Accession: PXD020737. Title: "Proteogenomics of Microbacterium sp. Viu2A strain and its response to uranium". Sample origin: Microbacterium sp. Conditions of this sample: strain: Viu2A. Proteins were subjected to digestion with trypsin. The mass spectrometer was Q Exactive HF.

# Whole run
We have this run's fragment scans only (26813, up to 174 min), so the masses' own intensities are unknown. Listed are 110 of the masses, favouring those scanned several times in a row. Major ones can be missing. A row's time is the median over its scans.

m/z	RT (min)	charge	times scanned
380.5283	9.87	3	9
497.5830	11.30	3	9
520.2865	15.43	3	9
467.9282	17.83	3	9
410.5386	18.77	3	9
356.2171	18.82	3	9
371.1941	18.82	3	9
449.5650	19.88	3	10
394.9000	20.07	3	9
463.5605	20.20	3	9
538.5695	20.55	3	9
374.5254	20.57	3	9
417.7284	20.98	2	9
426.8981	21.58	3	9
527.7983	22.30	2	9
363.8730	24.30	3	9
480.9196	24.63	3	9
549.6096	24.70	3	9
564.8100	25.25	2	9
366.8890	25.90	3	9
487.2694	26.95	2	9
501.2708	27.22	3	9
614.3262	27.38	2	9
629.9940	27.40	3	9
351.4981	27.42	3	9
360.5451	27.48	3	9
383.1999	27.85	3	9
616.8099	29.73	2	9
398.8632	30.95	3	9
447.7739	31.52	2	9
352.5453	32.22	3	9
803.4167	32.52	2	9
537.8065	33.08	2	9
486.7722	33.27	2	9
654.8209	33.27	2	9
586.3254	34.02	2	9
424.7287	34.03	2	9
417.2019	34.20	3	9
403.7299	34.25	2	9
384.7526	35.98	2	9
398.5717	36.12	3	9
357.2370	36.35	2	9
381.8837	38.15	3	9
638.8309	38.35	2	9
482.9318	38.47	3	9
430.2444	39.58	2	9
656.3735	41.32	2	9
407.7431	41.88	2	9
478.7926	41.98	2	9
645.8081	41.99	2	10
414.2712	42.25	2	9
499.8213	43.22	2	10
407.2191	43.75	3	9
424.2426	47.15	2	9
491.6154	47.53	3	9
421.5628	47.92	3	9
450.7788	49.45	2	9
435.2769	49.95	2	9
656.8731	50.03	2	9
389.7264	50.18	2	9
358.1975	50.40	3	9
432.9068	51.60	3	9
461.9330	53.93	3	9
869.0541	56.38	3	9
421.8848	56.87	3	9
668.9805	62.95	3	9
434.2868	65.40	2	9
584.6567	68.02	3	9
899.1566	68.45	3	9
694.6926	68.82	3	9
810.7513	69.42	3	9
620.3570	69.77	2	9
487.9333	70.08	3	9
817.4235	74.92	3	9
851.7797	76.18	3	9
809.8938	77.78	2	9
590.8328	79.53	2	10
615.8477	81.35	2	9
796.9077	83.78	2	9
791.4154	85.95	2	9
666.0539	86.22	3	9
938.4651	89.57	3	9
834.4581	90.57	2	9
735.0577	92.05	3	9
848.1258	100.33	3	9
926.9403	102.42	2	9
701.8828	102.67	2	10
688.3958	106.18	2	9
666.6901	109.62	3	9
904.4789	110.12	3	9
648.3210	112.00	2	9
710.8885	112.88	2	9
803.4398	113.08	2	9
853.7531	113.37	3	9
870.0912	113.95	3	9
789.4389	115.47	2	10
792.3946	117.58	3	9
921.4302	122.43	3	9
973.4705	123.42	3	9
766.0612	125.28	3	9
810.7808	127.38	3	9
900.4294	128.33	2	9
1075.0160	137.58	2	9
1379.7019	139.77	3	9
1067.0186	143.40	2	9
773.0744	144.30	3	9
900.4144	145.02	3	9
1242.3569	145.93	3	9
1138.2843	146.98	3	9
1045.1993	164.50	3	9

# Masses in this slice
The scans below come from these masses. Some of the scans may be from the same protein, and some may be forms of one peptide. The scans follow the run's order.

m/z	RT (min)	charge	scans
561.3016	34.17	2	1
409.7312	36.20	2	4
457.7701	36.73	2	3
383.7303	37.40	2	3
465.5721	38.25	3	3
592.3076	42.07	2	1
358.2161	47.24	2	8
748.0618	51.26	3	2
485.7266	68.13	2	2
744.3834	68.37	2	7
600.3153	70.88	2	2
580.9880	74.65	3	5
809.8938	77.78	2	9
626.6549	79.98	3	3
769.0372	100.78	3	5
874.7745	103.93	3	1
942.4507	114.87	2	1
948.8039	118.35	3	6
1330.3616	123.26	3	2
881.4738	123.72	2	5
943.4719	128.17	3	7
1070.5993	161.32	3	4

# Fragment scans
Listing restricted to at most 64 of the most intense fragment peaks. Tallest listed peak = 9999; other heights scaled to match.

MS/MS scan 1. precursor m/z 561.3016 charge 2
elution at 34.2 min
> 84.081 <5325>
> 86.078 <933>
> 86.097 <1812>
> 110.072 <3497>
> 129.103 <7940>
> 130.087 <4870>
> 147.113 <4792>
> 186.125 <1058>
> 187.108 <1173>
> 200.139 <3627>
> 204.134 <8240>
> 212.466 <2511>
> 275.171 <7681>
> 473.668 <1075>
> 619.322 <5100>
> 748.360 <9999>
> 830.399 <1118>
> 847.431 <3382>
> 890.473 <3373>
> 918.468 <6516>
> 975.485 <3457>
Possible sequences:
1. RAYLDEVAGK, very strong
Protein: Chromosome partitioning protein ParB (parB, A0A4Y4B4S4, Microbacterium maritypicum)
Peak identities: 84.081 imm. K-17, 86.097 imm. L/I, 129.103 y1-18, 130.087 y1-17, 147.113 y1, 186.125 y2-18, 187.108 y2-17, 204.134 y2, 275.171 y3, 619.322 b5, 748.360 b6, 830.399 b7-17, 847.431 b7, 890.473 a8, 918.468 b8, 975.485 b9

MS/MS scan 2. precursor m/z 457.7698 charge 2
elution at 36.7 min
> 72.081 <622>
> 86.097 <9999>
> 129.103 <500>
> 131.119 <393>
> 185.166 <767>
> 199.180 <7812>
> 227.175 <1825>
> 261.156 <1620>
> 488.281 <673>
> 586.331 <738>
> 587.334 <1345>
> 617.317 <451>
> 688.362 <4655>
Possible sequences:
1. LIAEGGLGGK, strong
Protein: Probable dual-specificity RNA methyltransferase RlmN (rlmN, A0A4Y4BAH4, Microbacterium maritypicum)
Peak identities: 86.097 imm. L/I, 129.103 y1-18, 199.180 a2, 227.175 b2, 261.156 y3, 488.281 y6, 617.317 y7, 688.362 y8

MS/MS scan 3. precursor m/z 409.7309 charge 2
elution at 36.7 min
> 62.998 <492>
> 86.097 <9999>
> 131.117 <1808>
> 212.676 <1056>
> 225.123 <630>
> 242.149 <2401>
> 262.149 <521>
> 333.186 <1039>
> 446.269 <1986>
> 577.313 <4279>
Possible sequences:
1. IQMLASR, very strong
Protein: Ribosome hibernation promoting factor (raiA, A0AAD3X458, Microbacterium maritypicum)
Peak identities: 86.097 imm. L/I, 225.123 b2-17, 242.149 b2, 262.149 y2, 333.186 y3, 446.269 y4, 577.313 y5

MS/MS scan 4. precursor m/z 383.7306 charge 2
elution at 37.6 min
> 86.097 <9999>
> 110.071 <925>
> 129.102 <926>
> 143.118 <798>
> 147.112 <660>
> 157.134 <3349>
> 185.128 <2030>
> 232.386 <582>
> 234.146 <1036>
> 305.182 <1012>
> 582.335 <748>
Possible sequences:
1. LALYASK as its M+1 isotope, moderate
Protein: 6-phosphogluconate dehydrogenase, decarboxylating (gnd, A0A4Y4B400, Microbacterium maritypicum), if the peptide is right
Peak identities: 86.097 imm. L/I, 129.102 y1-18, 147.112 y1, 157.134 a2, 185.128 b2, 234.146 y2, 305.182 y3

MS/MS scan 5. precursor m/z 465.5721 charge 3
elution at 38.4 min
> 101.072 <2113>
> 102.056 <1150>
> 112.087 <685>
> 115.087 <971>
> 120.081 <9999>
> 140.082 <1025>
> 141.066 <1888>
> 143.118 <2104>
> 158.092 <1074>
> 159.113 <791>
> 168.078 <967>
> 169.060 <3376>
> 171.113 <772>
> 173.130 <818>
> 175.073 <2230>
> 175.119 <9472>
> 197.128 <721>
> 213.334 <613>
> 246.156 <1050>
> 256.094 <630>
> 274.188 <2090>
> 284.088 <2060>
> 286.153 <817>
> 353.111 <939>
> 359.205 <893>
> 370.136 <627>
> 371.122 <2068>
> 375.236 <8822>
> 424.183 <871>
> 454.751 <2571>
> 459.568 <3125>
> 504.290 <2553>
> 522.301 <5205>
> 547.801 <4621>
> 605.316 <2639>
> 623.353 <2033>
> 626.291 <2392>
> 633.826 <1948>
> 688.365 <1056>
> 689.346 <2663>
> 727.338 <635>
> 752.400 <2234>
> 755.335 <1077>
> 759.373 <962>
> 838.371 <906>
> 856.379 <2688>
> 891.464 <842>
Possible sequences:
1. QGDSVRETFTVR, very strong
Protein: Large ribosomal subunit protein bL19 (rplS, A0A4Y4B2M0, Microbacterium maritypicum)
Peak identities: 101.072 a1, 102.056 imm. E, 112.087 imm. R-17, 120.081 imm. F, 158.092 a2, 168.078 b2-18, 169.060 b2-17, 175.119 y1, 274.188 y2, 284.088 b3-17, 286.153 int(RE), 370.136 b4-18, 371.122 b4-17, 375.236 y3, 454.751 y7^2+, 459.568 prec-18^3+, 504.290 y8^2+, 522.301 y4, 547.801 y9^2+, 605.316 y10^2+, 623.353 y5, 626.291 b6-17, 633.826 y11^2+, 752.400 y6, 755.335 b7-17, 856.379 b8-17, 891.464 y7-17

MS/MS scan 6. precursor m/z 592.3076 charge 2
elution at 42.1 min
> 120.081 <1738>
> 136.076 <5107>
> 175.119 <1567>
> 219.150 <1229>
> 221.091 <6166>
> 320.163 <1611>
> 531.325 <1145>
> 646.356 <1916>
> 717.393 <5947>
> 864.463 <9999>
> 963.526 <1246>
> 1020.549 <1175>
Possible sequences:
1. YGVFADEKVR, very strong
Protein: ABC transporter substrate-binding protein (NMQ05_07610, A0ACD4BA90, Microbacterium maritypicum)
Peak identities: 120.081 imm. F, 136.076 imm. Y, 175.119 y1, 221.091 b2, 320.163 b3, 531.325 y4, 646.356 y5, 717.393 y6, 864.463 y7, 963.526 y8, 1020.549 y9

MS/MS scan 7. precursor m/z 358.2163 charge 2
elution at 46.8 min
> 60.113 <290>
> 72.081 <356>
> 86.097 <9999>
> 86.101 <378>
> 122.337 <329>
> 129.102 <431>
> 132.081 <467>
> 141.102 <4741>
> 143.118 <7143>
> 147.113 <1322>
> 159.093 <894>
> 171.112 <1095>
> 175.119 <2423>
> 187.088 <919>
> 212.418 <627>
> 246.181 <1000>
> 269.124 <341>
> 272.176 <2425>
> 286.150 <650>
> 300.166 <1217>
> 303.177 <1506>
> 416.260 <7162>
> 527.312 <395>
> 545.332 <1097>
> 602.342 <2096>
Possible sequences: unassigned

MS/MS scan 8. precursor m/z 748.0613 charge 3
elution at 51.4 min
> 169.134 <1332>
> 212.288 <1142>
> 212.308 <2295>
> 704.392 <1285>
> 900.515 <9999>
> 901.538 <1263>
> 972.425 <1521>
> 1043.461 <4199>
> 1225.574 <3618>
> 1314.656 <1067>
Possible sequences:
1. GQEVRDTGEAISVPVGDVTKGK, weak
Protein: F0F1 ATP synthase subunit beta (atpD, A0ACD4B2A3, Microbacterium maritypicum), if the peptide is right
Peak identities: 704.392 y7, 900.515 y9, 972.425 b9, 1043.461 b10, 1225.574 b12-18

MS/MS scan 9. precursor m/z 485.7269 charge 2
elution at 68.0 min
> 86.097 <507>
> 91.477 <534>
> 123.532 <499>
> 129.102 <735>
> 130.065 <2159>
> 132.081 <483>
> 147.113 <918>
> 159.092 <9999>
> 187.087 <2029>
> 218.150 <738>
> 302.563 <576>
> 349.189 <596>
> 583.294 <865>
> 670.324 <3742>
Possible sequences:
1. GGWSSFMAK, very strong
Protein: Glutamine--fructose-6-phosphate aminotransferase [isomerizing] (glmS, A0AAD3ZYG9, Microbacterium maritypicum)
Peak identities: 129.102 y1-18, 147.113 y1, 159.092 imm. W, 218.150 y2, 349.189 y3, 583.294 y5, 670.324 y6

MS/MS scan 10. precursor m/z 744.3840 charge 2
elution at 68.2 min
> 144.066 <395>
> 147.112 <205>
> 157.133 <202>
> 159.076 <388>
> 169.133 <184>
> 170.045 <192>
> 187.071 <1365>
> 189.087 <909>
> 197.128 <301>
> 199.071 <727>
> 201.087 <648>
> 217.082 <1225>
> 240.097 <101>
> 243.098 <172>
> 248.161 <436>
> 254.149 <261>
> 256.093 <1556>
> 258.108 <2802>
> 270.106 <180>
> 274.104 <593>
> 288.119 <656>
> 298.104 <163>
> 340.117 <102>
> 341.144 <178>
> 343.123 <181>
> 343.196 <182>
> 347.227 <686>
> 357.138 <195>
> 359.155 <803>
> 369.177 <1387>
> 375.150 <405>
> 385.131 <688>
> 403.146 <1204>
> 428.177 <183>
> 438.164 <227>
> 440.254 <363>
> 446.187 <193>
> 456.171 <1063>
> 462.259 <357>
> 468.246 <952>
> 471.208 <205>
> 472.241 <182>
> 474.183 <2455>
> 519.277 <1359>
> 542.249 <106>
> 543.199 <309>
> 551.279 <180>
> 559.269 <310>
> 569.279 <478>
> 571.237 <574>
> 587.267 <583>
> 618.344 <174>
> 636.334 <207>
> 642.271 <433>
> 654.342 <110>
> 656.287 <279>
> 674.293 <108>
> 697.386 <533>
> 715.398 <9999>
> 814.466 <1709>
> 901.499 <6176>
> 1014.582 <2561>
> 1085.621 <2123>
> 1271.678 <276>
Possible sequences:
1. DTGEAISVPVGDVTK, very strong
Protein: F0F1 ATP synthase subunit beta (atpD, A0ACD4B2A3, Microbacterium maritypicum)
Peak identities: 147.112 y1, 159.076 int(TG), 169.133 int(VP-28), 187.071 int(GE), 189.087 a2, 197.128 int(VP), 199.071 b2-18, 201.087 int(EA), 217.082 b2, 240.097 int(GEA-18), 248.161 y2, 254.149 int(PVG), 256.093 b3-18, 258.108 int(GEA), 270.106 int(TGE-18), 274.104 b3, 288.119 int(TGE), 347.227 y3, 359.155 int(TGEA), 369.177 int(PVGD), 375.150 a4, 385.131 b4-18, 403.146 b4, 446.187 a5, 456.171 b5-18, 462.259 y4, 468.246 int(PVGDV), 474.183 b5, 519.277 y5, 559.269 a6, 587.267 b6, 618.344 y6, 656.287 b7-18, 674.293 b7, 697.386 y7-18, 715.398 y7, 814.466 y8, 901.499 y9, 1014.582 y10, 1085.621 y11, 1271.678 y13

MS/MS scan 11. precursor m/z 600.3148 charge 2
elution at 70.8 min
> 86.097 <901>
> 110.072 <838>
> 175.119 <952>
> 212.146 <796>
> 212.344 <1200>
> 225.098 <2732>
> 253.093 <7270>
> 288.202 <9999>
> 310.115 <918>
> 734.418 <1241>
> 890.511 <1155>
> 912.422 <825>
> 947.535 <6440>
Possible sequences:
1. DHGGVAFIDLR, very strong
Protein: Aspartate--tRNA ligase (aspS, A0ACD4B8C9, Microbacterium maritypicum)
Peak identities: 86.097 imm. L/I, 110.072 imm. H, 175.119 y1, 225.098 a2, 253.093 b2, 288.202 y2, 310.115 b3, 734.418 y6, 890.511 y8, 912.422 b9, 947.535 y9

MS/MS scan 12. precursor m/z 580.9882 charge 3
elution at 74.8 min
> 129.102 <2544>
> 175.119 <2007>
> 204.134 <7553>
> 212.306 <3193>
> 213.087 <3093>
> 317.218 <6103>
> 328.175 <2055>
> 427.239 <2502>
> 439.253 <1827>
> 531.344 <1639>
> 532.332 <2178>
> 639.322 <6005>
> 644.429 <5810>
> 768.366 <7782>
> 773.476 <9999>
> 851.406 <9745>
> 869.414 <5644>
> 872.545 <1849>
Possible sequences:
1. NGRVPDETVELTLIGK, very strong
Protein: Ribosome hibernation promoting factor (raiA, A0AAD3X458, Microbacterium maritypicum)
Peak identities: 129.102 y1-18, 204.134 y2, 213.087 int(PD), 317.218 y3, 328.175 b3, 427.239 b4, 531.344 y5, 639.322 b6, 644.429 y6, 768.366 b7, 773.476 y7, 851.406 b8-18, 869.414 b8, 872.545 y8

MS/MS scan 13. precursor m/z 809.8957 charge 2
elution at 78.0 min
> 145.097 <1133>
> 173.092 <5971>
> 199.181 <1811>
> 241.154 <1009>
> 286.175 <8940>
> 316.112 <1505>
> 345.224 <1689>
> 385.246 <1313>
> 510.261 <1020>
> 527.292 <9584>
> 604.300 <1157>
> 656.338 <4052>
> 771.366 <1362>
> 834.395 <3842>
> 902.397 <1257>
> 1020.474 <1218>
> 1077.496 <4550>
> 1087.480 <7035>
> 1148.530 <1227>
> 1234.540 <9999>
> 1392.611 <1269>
Possible sequences:
1. TALVFGQMDEPPGTR, very strong
Protein: F0F1 ATP synthase subunit beta (atpD, A0ACD4B2A3, Microbacterium maritypicum)
Peak identities: 145.097 a2, 173.092 b2, 286.175 b3, 385.246 b4, 510.261 y5-17, 527.292 y5, 656.338 y6, 771.366 y7, 902.397 y8, 1087.480 y10, 1234.540 y11
Probable second peptide in the scan: LLDEAGWTEGSDGIR/2 at m/z 809.89, with 345.224 y3, 604.300 y6, 834.395 y8, 1020.474 y9, 1077.496 y10, 1148.530 y11

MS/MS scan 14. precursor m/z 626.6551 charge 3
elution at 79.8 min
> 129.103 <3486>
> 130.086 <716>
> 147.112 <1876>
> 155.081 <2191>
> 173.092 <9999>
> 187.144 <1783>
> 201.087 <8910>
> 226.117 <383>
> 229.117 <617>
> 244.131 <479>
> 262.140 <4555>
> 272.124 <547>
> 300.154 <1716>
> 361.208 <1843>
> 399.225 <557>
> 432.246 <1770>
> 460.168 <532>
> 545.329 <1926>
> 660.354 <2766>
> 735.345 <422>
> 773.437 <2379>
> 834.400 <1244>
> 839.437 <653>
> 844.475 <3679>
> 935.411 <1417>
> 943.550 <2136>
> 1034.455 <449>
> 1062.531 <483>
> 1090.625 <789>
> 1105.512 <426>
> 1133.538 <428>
Possible sequences:
1. AEATDGDKFVALDLAVDK, very strong
Protein: Ribosome hibernation promoting factor (raiA, A0AAD3X458, Microbacterium maritypicum)
Peak identities: 129.103 y1-18, 130.086 y1-17, 147.112 y1, 173.092 a2, 201.087 b2, 229.117 int(LD), 244.131 a3, 262.140 y2, 272.124 b3, 300.154 int(ALD), 361.208 y3, 399.225 int(VALD), 432.246 y4, 545.329 y5, 660.354 y6, 773.437 y7, 839.437 y16^2+, 844.475 y8, 935.411 b9, 943.550 y9, 1090.625 y10, 1105.512 b11

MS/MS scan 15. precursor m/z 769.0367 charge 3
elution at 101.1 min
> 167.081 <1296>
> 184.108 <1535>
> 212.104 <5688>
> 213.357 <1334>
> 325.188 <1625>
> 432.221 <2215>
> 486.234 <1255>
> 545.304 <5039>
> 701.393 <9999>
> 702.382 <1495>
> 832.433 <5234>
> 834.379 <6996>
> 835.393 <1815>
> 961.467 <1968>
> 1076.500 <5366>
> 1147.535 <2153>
Possible sequences:
1. MPSAVGYQPNLADEMGVLQER, strong
Protein: F0F1 ATP synthase subunit beta (atpD, A0ACD4B2A3, Microbacterium maritypicum)
Peak identities: 184.108 int(PN-28), 212.104 int(PN), 325.188 int(PNL), 432.221 y3, 486.234 b5, 545.304 y4, 701.393 y6, 832.433 y7, 834.379 b8, 961.467 y8, 1076.500 y9, 1147.535 y10

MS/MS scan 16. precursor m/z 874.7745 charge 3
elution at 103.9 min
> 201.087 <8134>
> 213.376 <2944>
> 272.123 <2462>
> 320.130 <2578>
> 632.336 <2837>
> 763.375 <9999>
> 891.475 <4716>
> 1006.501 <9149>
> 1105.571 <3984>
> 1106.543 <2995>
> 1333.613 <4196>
Against scan 14, the neutral mass is about 744.36 Da heavier. Shared peaks include scan 14's b2 and b3. Moved by the same mass: that scan's y1 to 891.475 (y7 here), y2 to 1006.501 (y8 here), y3 to 1105.571 (y9 here).
Possible sequences:
1. AEATDGDKFVALDLAVDKMSEQLR, strong
Protein: Ribosome hibernation promoting factor (raiA, A0AAD3X458, Microbacterium maritypicum)
Peak identities: 201.087 b2, 272.123 b3, 632.336 y5, 763.375 y6, 891.475 y7, 1006.501 y8, 1105.571 y9, 1333.613 b13

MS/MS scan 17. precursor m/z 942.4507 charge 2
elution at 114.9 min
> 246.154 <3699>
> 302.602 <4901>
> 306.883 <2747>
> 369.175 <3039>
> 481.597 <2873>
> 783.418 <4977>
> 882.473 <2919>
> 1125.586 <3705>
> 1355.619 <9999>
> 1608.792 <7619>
Possible sequences:
1. GAFPGVDDNEVYNFLAR, strong
Protein: Helix-turn-helix domain-containing protein (NMQ05_12465, A0ACD4B2Q4, Microbacterium maritypicum)
Peak identities: 246.154 y2, 369.175 int(PGVD), 783.418 y6, 882.473 y7, 1125.586 y9, 1355.619 y11, 1608.792 y14

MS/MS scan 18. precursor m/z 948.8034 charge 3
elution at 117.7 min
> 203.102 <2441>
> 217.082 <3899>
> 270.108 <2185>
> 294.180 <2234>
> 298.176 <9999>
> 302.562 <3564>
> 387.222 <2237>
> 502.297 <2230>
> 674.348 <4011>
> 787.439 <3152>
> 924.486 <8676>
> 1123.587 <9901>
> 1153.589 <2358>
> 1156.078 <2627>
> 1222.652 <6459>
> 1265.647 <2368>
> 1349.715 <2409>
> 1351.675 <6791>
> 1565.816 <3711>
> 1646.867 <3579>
Possible sequences:
1. TTIAM(ox)GEESTEITLEVAQHLGDDLVR, strong
Protein: F0F1 ATP synthase subunit beta (atpD, A0ACD4B2A3, Microbacterium maritypicum)
Peak identities: 203.102 b2, 217.082 int(ES), 298.176 b3-18, 387.222 b4, 502.297 y4, 674.348 y6, 787.439 y7, 924.486 y8, 1123.587 y10, 1156.078 y21^2+, 1222.652 y11, 1351.675 y12, 1565.816 y14

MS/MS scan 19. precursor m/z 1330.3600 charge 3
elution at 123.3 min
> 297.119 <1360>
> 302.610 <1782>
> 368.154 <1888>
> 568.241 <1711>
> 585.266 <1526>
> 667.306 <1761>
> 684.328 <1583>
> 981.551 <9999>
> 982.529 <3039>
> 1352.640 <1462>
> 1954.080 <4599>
Possible sequences:
1. QANAEAVPEVEADAAELEVVPGIHLIQVDPNTIVANPR, weak
Protein: Chromosome partitioning protein ParB (parB, A0A4Y4B4S4, Microbacterium maritypicum), if the peptide is right
Peak identities: 297.119 b3-17, 368.154 b4-17, 568.241 b6-17, 585.266 b6, 667.306 b7-17, 684.328 b7, 981.551 y9, 1954.080 y18

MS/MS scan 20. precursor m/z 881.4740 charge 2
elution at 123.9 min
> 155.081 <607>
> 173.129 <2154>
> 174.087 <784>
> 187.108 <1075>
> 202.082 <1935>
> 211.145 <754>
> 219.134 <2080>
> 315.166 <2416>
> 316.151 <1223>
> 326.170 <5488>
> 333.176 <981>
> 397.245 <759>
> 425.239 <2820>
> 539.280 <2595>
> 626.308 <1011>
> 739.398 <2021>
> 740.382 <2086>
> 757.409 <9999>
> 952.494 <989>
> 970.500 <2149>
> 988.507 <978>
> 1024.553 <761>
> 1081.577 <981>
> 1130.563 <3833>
Possible sequences: none found

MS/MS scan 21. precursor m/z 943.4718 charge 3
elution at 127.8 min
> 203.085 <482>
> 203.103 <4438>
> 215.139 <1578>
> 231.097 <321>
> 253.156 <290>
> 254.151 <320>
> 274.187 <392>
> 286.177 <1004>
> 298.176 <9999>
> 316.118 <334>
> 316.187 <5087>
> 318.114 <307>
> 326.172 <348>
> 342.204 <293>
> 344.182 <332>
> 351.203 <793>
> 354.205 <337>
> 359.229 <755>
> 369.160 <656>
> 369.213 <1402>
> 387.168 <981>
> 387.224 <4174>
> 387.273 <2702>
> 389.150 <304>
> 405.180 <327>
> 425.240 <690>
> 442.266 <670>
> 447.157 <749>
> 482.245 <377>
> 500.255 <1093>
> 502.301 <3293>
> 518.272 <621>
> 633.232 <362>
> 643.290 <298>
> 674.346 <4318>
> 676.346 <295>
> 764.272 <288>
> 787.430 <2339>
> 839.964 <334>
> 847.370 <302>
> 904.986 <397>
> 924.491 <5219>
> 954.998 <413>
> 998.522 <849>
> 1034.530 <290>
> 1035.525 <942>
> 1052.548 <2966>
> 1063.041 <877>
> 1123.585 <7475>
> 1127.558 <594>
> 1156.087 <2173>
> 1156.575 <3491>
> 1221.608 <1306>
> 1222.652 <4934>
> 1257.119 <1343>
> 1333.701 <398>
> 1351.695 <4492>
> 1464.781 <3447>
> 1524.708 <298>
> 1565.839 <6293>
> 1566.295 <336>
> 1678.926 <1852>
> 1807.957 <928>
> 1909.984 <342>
Against scan 18, this peptide measures about 15.99 Da lighter. Shared peaks include scan 18's y6, y7, y8, y10, y11, y12, y14 and y21^2+.
Possible sequences:
1. TTIAMGEESTEITLEVAQHLGDDLVR, very strong
Protein: F0F1 ATP synthase subunit beta (atpD, A0ACD4B2A3, Microbacterium maritypicum)
Peak identities: 203.085 int(AM), 203.103 b2, 215.139 int(TI), 231.097 int(TE), 274.187 y2, 286.177 int(TIA), 298.176 b3-18, 316.187 b3, 318.114 int(MGE), 326.172 int(TEI-18), 342.204 int(LEV), 344.182 int(TEI), 359.229 a4, 369.213 b4-18, 387.224 b4, 387.273 y3, 389.150 int(AMGE), 447.157 int(MGEE), 500.255 b5-18, 502.301 y4, 674.346 y6, 676.346 y12^2+, 787.430 y7, 839.964 y15^2+, 924.491 y8, 954.998 y17^2+, 998.522 y18^2+, 1034.530 y9-18, 1035.525 y9-17, 1052.548 y9, 1063.041 y19^2+, 1123.585 y10, 1127.558 y20^2+, 1156.087 y21^2+, 1221.608 y22^2+, 1222.652 y11, 1257.119 y23^2+, 1351.695 y12, 1464.781 y13, 1565.839 y14, 1678.926 y15, 1807.957 y16

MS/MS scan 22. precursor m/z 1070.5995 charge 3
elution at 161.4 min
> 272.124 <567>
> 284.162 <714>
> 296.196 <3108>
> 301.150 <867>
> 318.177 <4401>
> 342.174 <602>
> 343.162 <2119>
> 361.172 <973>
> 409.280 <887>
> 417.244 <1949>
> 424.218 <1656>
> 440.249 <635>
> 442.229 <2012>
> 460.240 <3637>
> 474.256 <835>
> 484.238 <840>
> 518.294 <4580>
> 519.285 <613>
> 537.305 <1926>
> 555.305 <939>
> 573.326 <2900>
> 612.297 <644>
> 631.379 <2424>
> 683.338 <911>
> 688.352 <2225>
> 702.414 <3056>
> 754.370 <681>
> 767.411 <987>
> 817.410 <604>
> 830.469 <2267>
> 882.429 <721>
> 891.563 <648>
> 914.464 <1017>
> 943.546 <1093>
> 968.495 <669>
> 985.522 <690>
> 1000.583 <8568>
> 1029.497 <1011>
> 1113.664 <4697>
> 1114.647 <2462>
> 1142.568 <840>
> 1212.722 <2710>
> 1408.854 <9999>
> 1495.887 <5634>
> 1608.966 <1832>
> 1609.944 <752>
Possible sequences: no peptide assigned

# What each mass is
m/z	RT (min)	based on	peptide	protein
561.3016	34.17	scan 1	RAYLDEVAGK	parB
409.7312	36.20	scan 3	IQMLASR	raiA
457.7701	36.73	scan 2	LIAEGGLGGK	rlmN
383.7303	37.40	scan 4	LALYASK as its M+1 isotope (uncertain)	gnd, if the peptide is right
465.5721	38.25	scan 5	QGDSVRETFTVR	rplS
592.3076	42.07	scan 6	YGVFADEKVR	ABC transporter substrate-binding protein (A0ACD4BA90)
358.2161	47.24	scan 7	unassigned	-
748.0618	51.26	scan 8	GQEVRDTGEAISVPVGDVTKGK (uncertain)	atpD, if the peptide is right
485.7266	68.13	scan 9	GGWSSFMAK	glmS
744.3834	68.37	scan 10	DTGEAISVPVGDVTK	atpD
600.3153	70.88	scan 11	DHGGVAFIDLR	aspS
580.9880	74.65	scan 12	NGRVPDETVELTLIGK	raiA
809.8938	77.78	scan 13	TALVFGQMDEPPGTR	atpD
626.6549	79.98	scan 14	AEATDGDKFVALDLAVDK	raiA
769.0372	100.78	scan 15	MPSAVGYQPNLADEMGVLQER	atpD
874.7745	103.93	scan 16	AEATDGDKFVALDLAVDKMSEQLR	raiA
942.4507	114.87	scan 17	GAFPGVDDNEVYNFLAR	Helix-turn-helix domain-containing protein (A0ACD4B2Q4)
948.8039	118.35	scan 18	TTIAM(ox)GEESTEITLEVAQHLGDDLVR	atpD
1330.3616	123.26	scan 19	QANAEAVPEVEADAAELEVVPGIHLIQVDPNTIVANPR (uncertain)	parB, if the peptide is right
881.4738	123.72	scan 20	unassigned	-
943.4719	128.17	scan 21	TTIAMGEESTEITLEVAQHLGDDLVR	atpD
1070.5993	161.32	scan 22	unassigned	-

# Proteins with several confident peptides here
- Scans 3, 12, 14 and 16: 4 peptides of Ribosome hibernation promoting factor (raiA, A0AAD3X458, Microbacterium maritypicum). These scans cover residues 27-33, 48-63 and 69-92 of its 218 residues.
- Scans 10, 13, 15, 18 and 21: 4 peptides of F0F1 ATP synthase subunit beta (atpD, A0ACD4B2A3, Microbacterium maritypicum). These scans cover residues 44-69, 87-101, 221-235 and 281-301 of its 484 residues. Scan 8 may belong here too.